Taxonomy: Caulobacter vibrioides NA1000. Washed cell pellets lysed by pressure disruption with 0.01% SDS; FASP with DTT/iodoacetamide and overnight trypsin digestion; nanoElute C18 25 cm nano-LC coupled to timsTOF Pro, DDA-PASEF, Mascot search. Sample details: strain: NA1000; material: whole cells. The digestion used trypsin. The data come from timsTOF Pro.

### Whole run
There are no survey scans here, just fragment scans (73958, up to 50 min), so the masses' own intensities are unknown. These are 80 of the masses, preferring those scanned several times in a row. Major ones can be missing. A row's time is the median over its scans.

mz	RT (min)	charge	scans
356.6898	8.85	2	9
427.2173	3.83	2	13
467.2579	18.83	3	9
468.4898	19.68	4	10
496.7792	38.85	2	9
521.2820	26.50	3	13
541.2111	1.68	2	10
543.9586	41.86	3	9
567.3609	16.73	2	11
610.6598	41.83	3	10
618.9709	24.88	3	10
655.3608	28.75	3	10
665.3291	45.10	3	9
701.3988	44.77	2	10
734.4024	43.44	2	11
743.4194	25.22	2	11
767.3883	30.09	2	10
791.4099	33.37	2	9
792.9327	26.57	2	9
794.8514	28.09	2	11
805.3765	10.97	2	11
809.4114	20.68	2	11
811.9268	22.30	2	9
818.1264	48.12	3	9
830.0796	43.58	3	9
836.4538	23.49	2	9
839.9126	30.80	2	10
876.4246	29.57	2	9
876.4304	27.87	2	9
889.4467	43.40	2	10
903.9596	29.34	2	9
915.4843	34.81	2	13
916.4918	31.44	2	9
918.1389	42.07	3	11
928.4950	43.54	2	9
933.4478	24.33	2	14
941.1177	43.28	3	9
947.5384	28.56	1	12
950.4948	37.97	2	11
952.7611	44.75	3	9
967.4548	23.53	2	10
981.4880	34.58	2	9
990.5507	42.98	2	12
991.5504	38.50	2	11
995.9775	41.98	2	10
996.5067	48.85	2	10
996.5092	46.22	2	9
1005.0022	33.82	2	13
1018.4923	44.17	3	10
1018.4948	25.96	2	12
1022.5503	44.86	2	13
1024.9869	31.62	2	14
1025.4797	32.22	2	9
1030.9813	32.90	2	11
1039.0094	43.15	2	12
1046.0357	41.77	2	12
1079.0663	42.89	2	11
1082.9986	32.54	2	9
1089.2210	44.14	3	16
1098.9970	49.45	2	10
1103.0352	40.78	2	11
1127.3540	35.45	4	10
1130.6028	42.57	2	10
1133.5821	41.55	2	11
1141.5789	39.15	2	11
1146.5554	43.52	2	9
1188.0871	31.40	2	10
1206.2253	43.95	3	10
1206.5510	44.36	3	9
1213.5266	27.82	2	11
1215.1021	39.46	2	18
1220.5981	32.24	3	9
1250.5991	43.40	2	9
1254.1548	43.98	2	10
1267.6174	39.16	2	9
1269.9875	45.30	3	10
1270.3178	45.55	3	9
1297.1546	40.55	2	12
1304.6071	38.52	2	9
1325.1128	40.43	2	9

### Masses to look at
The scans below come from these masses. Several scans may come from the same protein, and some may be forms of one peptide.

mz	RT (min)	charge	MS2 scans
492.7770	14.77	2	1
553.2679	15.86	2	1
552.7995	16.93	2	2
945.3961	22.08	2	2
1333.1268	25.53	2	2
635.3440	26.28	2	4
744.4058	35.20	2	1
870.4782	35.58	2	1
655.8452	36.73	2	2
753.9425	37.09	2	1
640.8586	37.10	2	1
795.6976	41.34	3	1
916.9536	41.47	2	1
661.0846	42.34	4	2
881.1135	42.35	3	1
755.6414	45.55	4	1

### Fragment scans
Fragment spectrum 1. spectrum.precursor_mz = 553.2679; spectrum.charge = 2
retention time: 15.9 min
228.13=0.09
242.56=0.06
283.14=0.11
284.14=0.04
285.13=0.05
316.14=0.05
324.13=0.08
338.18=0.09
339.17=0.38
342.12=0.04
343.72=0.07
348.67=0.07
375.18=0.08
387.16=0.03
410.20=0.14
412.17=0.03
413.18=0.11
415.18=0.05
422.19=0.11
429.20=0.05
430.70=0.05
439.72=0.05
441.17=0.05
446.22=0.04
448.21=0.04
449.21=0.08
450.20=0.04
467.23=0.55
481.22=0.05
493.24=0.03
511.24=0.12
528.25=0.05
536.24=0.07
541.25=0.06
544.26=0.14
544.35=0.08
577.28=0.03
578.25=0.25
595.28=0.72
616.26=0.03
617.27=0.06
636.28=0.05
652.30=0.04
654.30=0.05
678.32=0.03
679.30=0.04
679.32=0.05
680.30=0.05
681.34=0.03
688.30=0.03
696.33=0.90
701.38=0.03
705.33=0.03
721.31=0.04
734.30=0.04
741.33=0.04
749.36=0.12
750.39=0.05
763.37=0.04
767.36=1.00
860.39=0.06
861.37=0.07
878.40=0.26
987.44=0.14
Peaks accounted for:
y2 +YR: 338.18
y3 +E: 467.23
y4 +Q: 595.28
y5 +T: 696.33
y5++: 348.67
y6 +A: 767.36
y7++ +Q: 448.21
b3 +(pyro)-EVQ: 339.17
b4 +A: 410.20
b5 +T: 511.24
y3-H2O: 449.21
y3-NH3: 450.20
y4-H2O: 577.28
y4-NH3: 578.25
y5-H2O: 678.32
y5-NH3: 679.30
y6-H2O: 749.36
y6-H2O++: 375.18
y7-NH3: 878.40
b5-H2O: 493.24
precursor-H2O++: 544.26
int(VQ): 228.13
Peptide matches:
#1 (pyro)-EVQATQEYR (75%)
Source protein: DUF4112 domain-containing protein (CCNA_02461, A0A0H3CAQ1), if the peptide is right

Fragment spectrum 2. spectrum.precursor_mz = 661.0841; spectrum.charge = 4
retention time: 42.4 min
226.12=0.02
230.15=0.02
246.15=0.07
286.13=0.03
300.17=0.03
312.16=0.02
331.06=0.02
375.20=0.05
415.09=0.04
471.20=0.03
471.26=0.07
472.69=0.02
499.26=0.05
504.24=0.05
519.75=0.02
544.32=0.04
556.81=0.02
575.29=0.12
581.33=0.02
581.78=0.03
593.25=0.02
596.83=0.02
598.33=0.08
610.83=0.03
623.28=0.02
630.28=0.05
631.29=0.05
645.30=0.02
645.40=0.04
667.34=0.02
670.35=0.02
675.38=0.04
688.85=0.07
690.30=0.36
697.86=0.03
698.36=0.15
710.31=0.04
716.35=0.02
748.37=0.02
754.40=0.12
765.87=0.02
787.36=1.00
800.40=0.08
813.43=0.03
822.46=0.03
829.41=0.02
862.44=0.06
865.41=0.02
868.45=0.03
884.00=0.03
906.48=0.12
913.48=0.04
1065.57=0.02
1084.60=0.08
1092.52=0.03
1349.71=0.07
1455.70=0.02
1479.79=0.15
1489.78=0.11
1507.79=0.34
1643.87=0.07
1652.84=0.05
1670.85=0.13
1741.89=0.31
Peaks accounted for:
y2 +AR: 246.15
y3 +E: 375.20
y4 +E: 504.24
y5 +A: 575.29
y6 +D: 690.30
y7 +P: 787.36
b4: 499.26
b5 +V: 598.33
b7 +SD: 800.40
b8 +I: 913.48
b11++ +IGH: 610.83
b13++ +SS: 697.86
b14 +L: 1507.79
b14++: 754.40
b15 +Y: 1670.85
b16 +A: 1741.89
b6-H2O: 667.34
b10-H2O: 1065.57
b13-H2O++: 688.85
b14-H2O: 1489.78
b15-H2O: 1652.84
b16-H2O++: 862.44
a14: 1479.79
Peptide matches:
#1 LTFHVSDIIGHSSLYALPDAEEAR (99%)
Source protein: Methyltransferase (CCNA_01056, A0A0H3C6D5)

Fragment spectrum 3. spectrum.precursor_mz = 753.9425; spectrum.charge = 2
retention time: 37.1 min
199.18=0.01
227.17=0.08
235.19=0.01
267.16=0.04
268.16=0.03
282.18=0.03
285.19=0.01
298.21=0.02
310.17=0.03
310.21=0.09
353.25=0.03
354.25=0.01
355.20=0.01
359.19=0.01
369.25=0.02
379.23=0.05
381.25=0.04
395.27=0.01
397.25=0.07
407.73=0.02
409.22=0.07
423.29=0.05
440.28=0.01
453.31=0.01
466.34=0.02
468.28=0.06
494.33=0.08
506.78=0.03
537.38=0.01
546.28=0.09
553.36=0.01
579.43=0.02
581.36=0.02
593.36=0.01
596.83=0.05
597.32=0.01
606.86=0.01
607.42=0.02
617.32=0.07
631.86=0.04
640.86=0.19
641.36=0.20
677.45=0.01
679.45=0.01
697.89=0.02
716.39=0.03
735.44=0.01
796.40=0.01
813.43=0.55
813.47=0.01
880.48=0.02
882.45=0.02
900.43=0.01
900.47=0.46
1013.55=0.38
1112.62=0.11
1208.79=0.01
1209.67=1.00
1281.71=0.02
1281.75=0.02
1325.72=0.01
Peaks accounted for:
y3 +YAR: 409.22
y4 +H: 546.28
y5 +A: 617.32
y6 +V: 716.39
y7 +P: 813.43
y8 +S: 900.47
y9 +L: 1013.55
y10 +V: 1112.62
y11 +P: 1209.67
y12++ +A: 640.86
b2 +LL: 227.17
b3 +A: 298.21
b4 +P: 395.27
b5 +V: 494.33
b6 +L: 607.42
y7-NH3: 796.40
y8-H2O: 882.45
y11-NH3++: 596.83
y12-H2O++: 631.86
a2: 199.18
a5: 466.34
a6: 579.43
int(APV): 268.16
int(LAP): 282.18
int(PVL): 310.21
int(SPVA): 355.20
int(LAPV): 381.25
int(PVLS): 397.25
int(PVLSPV): 593.36
y12++ iso1: 641.36
Peptide matches:
#1 LLAPVLSPVAHYAR (99%)
Source protein: Methyltransferase (CCNA_01056, A0A0H3C6D5)

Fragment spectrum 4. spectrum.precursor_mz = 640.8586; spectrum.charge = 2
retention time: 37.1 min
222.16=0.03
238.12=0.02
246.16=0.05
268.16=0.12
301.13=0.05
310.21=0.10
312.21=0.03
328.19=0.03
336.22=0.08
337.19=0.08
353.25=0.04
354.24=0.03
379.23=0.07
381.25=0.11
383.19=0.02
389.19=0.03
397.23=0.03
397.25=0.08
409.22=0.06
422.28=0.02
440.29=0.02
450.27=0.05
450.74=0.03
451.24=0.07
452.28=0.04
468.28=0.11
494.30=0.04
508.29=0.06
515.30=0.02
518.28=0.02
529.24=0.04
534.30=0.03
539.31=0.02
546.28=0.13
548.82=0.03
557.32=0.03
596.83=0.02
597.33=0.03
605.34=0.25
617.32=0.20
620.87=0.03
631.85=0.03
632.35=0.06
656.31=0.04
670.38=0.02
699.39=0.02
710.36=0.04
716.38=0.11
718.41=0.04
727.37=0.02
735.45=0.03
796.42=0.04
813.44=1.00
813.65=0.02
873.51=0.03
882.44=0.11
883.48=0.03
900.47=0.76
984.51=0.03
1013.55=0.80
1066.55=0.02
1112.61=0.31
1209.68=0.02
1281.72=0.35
Compared with scan 3, this peptide measures about 226.17 Da lighter. Shared peaks include that scan's y4, y5, y6, y7, y8, y9, y10 and y11. Shifted by that mass: scan 3's b5 to 268.16 (b3 here), b6 to 381.25 (b4 here).
Peaks accounted for:
y2 +AR: 246.16
y3 +Y: 409.22
y4 +H: 546.28
y5 +A: 617.32
y6 +V: 716.38
y7 +P: 813.44
y8 +S: 900.47
y8++: 450.74
y9 +L: 1013.55
y10 +V: 1112.61
y11 +P: 1209.68
y11++: 605.34
b3 +APV: 268.16
b4 +L: 381.25
b5 +S: 468.28
b8 +PVA: 735.45
b10++ +HY: 518.28
y4-NH3: 529.24
y7-NH3: 796.42
y8-H2O: 882.44
y11-NH3++: 596.83
b5-H2O: 450.27
a4: 353.25
a5: 440.29
precursor-H2O++: 631.85
precursor-NH3++: 632.35
int(HY): 301.13
int(PVL): 310.21
int(PVLS): 397.25
y11-NH3++ iso1: 597.33
Peptide matches:
#1 APVLSPVAHYAR (99%)
Source protein: Methyltransferase (CCNA_01056, A0A0H3C6D5)

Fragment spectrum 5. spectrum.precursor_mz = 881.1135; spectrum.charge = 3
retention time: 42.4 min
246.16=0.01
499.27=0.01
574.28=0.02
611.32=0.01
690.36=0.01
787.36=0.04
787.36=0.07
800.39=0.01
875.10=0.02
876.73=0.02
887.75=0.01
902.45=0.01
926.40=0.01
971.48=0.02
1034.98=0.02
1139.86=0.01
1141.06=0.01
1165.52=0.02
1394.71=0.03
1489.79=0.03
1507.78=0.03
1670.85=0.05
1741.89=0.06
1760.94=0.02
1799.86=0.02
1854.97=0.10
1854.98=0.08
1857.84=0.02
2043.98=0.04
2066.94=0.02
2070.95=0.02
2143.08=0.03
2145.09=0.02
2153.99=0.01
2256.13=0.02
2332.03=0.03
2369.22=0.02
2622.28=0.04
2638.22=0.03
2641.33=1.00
Same neutral mass as scan 2, in a different charge state and at about the same time. Recurring here: scan 2's b4, b7, b14, b15, b16, y2 and y7.
Peaks accounted for:
y2 +AR: 246.16
y7: 787.36
y9 +AL: 971.48
y19: 2043.98
y20 +V: 2143.08
b4: 499.27
b7 +VSD: 800.39
b13: 1394.71
b14 +L: 1507.78
b15 +Y: 1670.85
b16 +A: 1741.89
b17 +L: 1854.97
b14-H2O: 1489.79
precursor-H2O+++: 875.10
precursor: 2641.33
Peptide matches:
#1 LTFHVSDIIGHSSLYALPDAEEAR (90%)
Source protein: Methyltransferase (CCNA_01056, A0A0H3C6D5)

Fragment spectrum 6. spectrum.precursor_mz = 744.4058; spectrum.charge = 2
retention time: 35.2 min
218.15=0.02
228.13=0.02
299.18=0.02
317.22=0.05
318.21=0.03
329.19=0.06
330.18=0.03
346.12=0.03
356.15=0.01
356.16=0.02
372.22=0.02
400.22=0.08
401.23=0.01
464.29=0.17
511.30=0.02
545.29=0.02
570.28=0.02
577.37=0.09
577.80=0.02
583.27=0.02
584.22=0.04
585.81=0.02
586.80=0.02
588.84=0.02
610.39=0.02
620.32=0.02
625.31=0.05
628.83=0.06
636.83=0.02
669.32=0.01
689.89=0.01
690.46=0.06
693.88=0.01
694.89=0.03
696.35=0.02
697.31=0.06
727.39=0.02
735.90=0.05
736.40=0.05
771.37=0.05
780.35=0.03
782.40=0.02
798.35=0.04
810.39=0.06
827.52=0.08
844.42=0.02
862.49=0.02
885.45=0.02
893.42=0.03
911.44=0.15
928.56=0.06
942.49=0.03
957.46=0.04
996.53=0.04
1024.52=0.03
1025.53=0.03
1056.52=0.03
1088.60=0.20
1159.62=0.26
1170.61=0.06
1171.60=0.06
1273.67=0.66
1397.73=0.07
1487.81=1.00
Peaks accounted for:
y2 +AK: 218.15
y3 +V: 317.22
y4 +F: 464.29
y5 +L: 577.37
y6 +L: 690.46
y7 +H: 827.52
y8 +T: 928.56
y9 +C(cam): 1088.60
y10 +A: 1159.62
y11 +N: 1273.67
y12++ +I: 693.88
b3 +TIN: 329.19
b4 +A: 400.22
b7 +C(cam)TH: 798.35
b8 +L: 911.44
b9 +L: 1024.52
b10 +F: 1171.60
y11-NH3++: 628.83
b7-H2O: 780.35
b8-H2O: 893.42
a4: 372.22
a9: 996.53
precursor-NH3++: 735.90
precursor: 1487.81
int(IN): 228.13
int(NAC(cam)): 346.12
int(HLLF): 511.30
precursor-NH3++ iso1: 736.40
b9 iso1: 1025.53
Peptide matches:
#1 TINAC(cam)THLLFVAK (99%)
Source protein: Phosphate-specific transport system accessory protein PhoU homolog (phoU, B8GYG5)

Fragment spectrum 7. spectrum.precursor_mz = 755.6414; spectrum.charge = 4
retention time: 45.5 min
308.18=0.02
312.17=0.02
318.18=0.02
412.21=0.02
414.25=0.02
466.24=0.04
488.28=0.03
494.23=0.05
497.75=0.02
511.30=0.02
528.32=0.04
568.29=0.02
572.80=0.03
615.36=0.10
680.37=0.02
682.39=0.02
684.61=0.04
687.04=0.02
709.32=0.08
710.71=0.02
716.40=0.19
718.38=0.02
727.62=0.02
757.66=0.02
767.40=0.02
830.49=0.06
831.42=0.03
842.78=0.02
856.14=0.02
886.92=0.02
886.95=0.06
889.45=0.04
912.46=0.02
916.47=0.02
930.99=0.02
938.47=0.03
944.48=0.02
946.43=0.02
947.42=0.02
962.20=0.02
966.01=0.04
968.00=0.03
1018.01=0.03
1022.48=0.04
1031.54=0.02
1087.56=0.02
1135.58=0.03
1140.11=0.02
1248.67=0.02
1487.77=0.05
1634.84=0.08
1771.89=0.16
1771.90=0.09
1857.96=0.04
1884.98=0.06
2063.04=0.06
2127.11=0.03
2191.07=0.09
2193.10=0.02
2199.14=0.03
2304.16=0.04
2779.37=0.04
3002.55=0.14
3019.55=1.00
Peaks accounted for:
y4: 528.32
y5 +S: 615.36
y5++: 308.18
y6 +T: 716.40
y9 +EEL: 1087.56
y10++ +G: 572.80
y13 +ELT: 1487.77
y14 +F: 1634.84
y15 +H: 1771.90
y16 +I: 1884.98
y18 +EI: 2127.11
y22+++: 842.78
b5: 494.23
b7 +TN: 709.32
b10 +IAE: 1022.48
b11 +I: 1135.58
b11++: 568.29
b12 +I: 1248.67
b15++ +HFE: 831.42
b17++ +LT: 938.47
b20 +GEE: 2191.07
b21 +L: 2304.16
y4-NH3: 511.30
b17-H2O: 1857.96
a5: 466.24
precursor: 3019.55
Peptide matches:
#1 IGDHATNIAEIIHFELTGEELTSQRPK (99%)
Source protein: Phosphate-specific transport system accessory protein PhoU homolog (phoU, B8GYG5)

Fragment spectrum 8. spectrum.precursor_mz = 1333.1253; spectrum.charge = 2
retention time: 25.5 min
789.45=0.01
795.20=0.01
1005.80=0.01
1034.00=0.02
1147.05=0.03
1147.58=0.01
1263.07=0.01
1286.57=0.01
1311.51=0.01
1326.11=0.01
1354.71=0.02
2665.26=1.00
Peaks accounted for:
y14: 1354.71
y21++: 1034.00
precursor: 2665.26
Peptide matches:
#1 TNSAPQPEGDADQPPSPSTPPAGPPPR (60%)
Source protein: Methyltransferase (CCNA_01056, A0A0H3C6D5), if the peptide is right

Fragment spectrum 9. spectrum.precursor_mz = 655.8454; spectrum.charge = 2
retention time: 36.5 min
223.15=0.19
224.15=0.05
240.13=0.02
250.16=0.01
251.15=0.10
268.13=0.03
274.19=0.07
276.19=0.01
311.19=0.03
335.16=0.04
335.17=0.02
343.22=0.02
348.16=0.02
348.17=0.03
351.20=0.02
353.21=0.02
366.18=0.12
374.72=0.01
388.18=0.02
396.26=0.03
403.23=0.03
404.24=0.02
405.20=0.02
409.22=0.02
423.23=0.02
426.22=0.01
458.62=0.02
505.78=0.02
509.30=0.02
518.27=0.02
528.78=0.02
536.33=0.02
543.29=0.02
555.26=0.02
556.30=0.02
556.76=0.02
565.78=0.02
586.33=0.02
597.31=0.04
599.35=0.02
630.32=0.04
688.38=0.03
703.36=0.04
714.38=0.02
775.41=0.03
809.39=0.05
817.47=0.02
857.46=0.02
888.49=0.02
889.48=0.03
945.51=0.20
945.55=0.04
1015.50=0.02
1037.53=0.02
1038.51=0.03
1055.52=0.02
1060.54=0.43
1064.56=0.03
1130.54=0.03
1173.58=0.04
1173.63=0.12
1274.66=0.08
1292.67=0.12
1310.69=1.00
Peaks accounted for:
y2 +VR: 274.19
y3 +E: 403.23
y5 +WV: 688.38
y6 +S: 775.41
y7 +L: 888.49
y8 +G: 945.51
y9 +N(deam): 1060.54
y10 +L: 1173.63
b2 +HL: 251.15
b3 +N(deam): 366.18
b7: 809.39
b7++: 405.20
b5-H2O: 518.27
a2: 223.15
precursor: 1310.69
Peptide matches:
#1 HLN(deam)GLSWVEVR (99%)
Source protein: Methyltransferase (CCNA_01056, A0A0H3C6D5)

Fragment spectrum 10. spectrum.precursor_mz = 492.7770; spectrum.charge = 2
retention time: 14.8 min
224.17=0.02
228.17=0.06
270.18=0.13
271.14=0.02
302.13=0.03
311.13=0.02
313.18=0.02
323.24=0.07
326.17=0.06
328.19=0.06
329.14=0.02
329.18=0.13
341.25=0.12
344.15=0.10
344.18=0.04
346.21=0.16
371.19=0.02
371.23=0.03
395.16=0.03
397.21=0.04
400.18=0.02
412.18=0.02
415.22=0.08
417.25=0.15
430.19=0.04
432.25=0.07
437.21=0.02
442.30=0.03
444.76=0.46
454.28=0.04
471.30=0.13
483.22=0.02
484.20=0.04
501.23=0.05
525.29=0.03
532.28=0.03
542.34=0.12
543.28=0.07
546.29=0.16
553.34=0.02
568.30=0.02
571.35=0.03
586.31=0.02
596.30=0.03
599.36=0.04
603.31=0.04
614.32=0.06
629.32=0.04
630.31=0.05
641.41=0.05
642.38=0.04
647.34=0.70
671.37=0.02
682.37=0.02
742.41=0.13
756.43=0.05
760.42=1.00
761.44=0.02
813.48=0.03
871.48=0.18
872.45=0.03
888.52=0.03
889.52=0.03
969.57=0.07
Peaks accounted for:
y4: 471.30
y5 +A: 542.34
y6 +V: 641.41
y7 +D: 756.43
y8 +D: 871.48
b3 +LDD: 344.15
y4-NH3: 454.28
b8-NH3++: 397.21
Peptide matches:
#1 LDDVAPAKR (90%)
Source protein: Methyltransferase (CCNA_01056, A0A0H3C6D5)

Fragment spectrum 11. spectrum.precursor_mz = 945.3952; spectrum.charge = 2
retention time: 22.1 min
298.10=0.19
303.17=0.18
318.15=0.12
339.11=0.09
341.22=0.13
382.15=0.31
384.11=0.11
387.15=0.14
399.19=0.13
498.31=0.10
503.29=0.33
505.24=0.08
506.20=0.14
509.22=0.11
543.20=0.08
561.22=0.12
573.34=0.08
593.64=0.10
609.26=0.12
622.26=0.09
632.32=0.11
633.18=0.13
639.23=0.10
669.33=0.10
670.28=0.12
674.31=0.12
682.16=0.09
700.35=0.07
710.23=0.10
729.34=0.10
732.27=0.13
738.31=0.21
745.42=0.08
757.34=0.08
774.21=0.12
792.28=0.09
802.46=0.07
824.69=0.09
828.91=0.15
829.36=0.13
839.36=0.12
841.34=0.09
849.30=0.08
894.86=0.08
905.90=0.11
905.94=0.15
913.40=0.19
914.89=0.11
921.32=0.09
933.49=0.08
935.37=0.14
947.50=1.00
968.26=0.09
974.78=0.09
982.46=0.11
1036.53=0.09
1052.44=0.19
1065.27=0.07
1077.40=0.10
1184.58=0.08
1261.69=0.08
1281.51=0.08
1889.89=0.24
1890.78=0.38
Peaks accounted for:
y5: 503.29
y6 +E: 632.32
y12: 1281.51
b3 +AYM(ox): 382.15
b6 +INE: 738.31
b7 +T: 839.36
b6-CH4SO: 674.31
precursor-CH4SO++: 913.40
Peptide matches:
#1 AYM(ox)INETSGDC(cam)EPTSAK (90%)
Source protein: Methyltransferase (CCNA_01056, A0A0H3C6D5)

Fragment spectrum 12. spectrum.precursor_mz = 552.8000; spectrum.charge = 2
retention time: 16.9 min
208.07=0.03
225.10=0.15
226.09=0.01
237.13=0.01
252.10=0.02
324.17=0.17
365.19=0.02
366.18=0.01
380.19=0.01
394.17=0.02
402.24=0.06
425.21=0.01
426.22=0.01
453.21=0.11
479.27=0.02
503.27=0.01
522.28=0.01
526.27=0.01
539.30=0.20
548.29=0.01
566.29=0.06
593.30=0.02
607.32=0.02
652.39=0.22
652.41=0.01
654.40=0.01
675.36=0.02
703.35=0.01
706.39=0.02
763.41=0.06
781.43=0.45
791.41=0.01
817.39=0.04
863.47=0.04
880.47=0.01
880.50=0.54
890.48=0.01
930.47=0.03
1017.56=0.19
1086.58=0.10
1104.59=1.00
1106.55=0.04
Peaks accounted for:
y3 +NIR: 402.24
y4 +H: 539.30
y5 +L: 652.39
y6 +E: 781.43
y7 +V: 880.50
y8 +H: 1017.56
b2 +SH: 225.10
b3 +V: 324.17
b4 +E: 453.21
b5 +L: 566.29
b6 +H: 703.35
b7 +N: 817.39
b8 +I: 930.47
y4-NH3: 522.28
y7-NH3: 863.47
a6: 675.36
precursor: 1104.59
int(HV): 237.13
int(LHN): 365.19
int(HVE): 366.18
int(ELH): 380.19
Peptide matches:
#1 SHVELHNIR (99%)
Source protein: DUF4112 domain-containing protein (CCNA_02461, A0A0H3CAQ1)

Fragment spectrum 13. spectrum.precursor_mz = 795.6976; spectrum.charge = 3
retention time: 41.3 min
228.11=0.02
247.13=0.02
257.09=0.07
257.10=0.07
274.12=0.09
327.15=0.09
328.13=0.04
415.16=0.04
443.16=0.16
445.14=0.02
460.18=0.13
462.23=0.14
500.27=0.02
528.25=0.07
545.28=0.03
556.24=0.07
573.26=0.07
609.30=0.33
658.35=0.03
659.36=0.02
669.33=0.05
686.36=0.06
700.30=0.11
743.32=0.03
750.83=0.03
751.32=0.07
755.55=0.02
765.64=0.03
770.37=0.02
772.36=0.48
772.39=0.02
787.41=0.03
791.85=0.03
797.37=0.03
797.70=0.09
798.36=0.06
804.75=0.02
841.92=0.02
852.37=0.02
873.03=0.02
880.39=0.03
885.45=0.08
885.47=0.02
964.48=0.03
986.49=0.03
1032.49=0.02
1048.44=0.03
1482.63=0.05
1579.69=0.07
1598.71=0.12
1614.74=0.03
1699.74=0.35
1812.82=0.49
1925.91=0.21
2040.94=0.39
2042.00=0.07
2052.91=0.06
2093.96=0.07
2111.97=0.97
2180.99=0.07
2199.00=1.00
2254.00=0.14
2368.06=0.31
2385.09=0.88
Peaks accounted for:
y4: 462.23
y5 +F: 609.30
y6 +Y: 772.36
y7 +I: 885.45
y8 +T: 986.49
y13: 1598.71
y14 +T: 1699.74
y15 +L: 1812.82
y16 +L: 1925.91
y17 +D: 2040.94
y18 +A: 2111.97
y19 +S: 2199.00
b2 +WS: 274.12
b4 +AD: 460.18
b5 +L: 573.26
b6 +L: 686.36
b7 +T: 787.41
b12++: 700.30
b13++ +T: 750.83
b17: 2052.91
y18-H2O: 2093.96
y19-H2O: 2180.99
b3-H2O: 327.15
b13-H2O: 1482.63
b14-H2O++: 798.36
b15-NH3++: 880.39
precursor: 2385.09
Peptide matches:
#1 WSADLLTNHMDDTIYFEGTR (99%)
Source protein: DUF4112 domain-containing protein (CCNA_02461, A0A0H3CAQ1)

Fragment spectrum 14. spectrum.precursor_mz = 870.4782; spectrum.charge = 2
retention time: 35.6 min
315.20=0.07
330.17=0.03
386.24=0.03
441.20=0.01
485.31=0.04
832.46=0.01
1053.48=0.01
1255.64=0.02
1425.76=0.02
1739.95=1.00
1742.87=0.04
Peaks accounted for:
y3 +PAK: 315.20
y4 +A: 386.24
y5 +V: 485.31
b3 +TVE: 330.17
b11: 1255.64
b13 +VA: 1425.76
precursor: 1739.95
Peptide matches:
#1 TVEVEVVRLDDVAPAK (90%)
Source protein: Methyltransferase (CCNA_01056, A0A0H3C6D5)

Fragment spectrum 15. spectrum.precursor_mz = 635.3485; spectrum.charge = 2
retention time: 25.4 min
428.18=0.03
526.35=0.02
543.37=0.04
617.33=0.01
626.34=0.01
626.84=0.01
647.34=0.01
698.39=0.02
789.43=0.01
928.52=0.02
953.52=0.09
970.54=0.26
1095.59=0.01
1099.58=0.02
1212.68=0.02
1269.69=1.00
Peaks accounted for:
y4: 543.37
y9: 970.54
y10 +E: 1099.58
y11 +L: 1212.68
b11: 1095.59
y4-NH3: 526.35
y6-NH3: 698.39
y9-NH3: 953.52
precursor-H2O++: 626.34
precursor-NH3++: 626.84
precursor: 1269.69
int(PGTGD): 428.18
Peptide matches:
#1 GLEPGTGDVLRR (90%)
Source protein: Methyltransferase (CCNA_01056, A0A0H3C6D5)

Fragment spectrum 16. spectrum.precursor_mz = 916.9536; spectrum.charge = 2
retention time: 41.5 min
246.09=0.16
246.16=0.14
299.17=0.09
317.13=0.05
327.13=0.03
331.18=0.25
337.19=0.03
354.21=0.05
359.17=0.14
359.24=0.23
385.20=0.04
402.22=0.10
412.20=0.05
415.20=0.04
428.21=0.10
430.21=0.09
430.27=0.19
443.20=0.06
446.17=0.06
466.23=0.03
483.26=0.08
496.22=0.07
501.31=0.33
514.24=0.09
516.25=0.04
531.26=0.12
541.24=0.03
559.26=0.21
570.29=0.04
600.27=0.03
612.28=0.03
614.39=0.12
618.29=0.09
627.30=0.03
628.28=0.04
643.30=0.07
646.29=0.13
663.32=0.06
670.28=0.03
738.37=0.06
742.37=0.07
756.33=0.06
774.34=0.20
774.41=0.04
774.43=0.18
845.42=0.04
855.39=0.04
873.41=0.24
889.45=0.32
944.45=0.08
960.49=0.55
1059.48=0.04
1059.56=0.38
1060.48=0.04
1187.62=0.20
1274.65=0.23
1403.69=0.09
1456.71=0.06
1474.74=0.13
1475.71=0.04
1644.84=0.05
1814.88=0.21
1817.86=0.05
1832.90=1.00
Peaks accounted for:
y2 +AR: 246.16
y3 +I: 359.24
y4 +A: 430.27
y5 +A: 501.31
y6 +I: 614.39
y7 +C(cam): 774.43
y8 +D: 889.45
y9 +A: 960.49
y10 +V: 1059.56
y11 +Q: 1187.62
y12 +S: 1274.65
y13 +E: 1403.69
y14 +A: 1474.74
y16 +GI: 1644.84
b3 +MGG: 246.09
b4 +I: 359.17
b5 +A: 430.21
b6 +E: 559.26
b7 +S: 646.29
b8 +Q: 774.34
b9 +V: 873.41
b10 +A: 944.45
b11 +D: 1059.48
y14-H2O: 1456.71
b5-H2O: 412.20
b6-H2O: 541.24
b7-H2O: 628.28
b8-H2O: 756.33
b9-H2O: 855.39
a4: 331.18
a5: 402.22
a6: 531.26
a7: 618.29
a9: 845.42
precursor: 1832.90
int(QVA): 299.17
int(VADC(cam)): 446.17
b11 iso1: 1060.48
Peptide matches:
#1 MGGIAESQVADC(cam)IAAIAR (99%)
Source protein: Phosphate-specific transport system accessory protein PhoU homolog (phoU, B8GYG5)

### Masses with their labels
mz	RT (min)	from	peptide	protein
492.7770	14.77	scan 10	LDDVAPAKR	Methyltransferase (A0A0H3C6D5)
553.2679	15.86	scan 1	(pyro)-EVQATQEYR (uncertain)	DUF4112 domain-containing protein (A0A0H3CAQ1), if the peptide is right
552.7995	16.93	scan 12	SHVELHNIR	DUF4112 domain-containing protein (A0A0H3CAQ1)
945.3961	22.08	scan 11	AYM(ox)INETSGDC(cam)EPTSAK	Methyltransferase (A0A0H3C6D5)
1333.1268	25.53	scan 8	TNSAPQPEGDADQPPSPSTPPAGPPPR (uncertain)	Methyltransferase (A0A0H3C6D5), if the peptide is right
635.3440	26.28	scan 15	GLEPGTGDVLRR	Methyltransferase (A0A0H3C6D5)
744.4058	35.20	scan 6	TINAC(cam)THLLFVAK	phoU
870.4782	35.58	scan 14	TVEVEVVRLDDVAPAK	Methyltransferase (A0A0H3C6D5)
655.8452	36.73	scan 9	HLN(deam)GLSWVEVR	Methyltransferase (A0A0H3C6D5)
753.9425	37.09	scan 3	LLAPVLSPVAHYAR	Methyltransferase (A0A0H3C6D5)
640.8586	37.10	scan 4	APVLSPVAHYAR	Methyltransferase (A0A0H3C6D5)
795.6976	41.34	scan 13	WSADLLTNHMDDTIYFEGTR	DUF4112 domain-containing protein (A0A0H3CAQ1)
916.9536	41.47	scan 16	MGGIAESQVADC(cam)IAAIAR	phoU
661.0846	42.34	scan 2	LTFHVSDIIGHSSLYALPDAEEAR	Methyltransferase (A0A0H3C6D5)
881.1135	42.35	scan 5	LTFHVSDIIGHSSLYALPDAEEAR	Methyltransferase (A0A0H3C6D5)
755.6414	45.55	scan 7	IGDHATNIAEIIHFELTGEELTSQRPK	phoU

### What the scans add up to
- Scans 2, 3, 4, 5, 9, 10, 11, 14 and 15: 8 peptides of Methyltransferase (CCNA_01056, A0A0H3C6D5). These scans cover residues 51-64, 210-221, 271-281, 292-332 and 393-409 of its 435 residues. Scan 8 may belong here too.
- Scans 6, 7 and 16: 3 peptides of Phosphate-specific transport system accessory protein PhoU homolog (phoU, B8GYG5). These scans cover residues 23-40, 181-193 and 198-224 of its 230 residues.
- Scans 12 and 13: 2 peptides of DUF4112 domain-containing protein (CCNA_02461, A0A0H3CAQ1). These scans cover residues 7-15 and 106-125 of its 154 residues. Scan 1 may belong here too.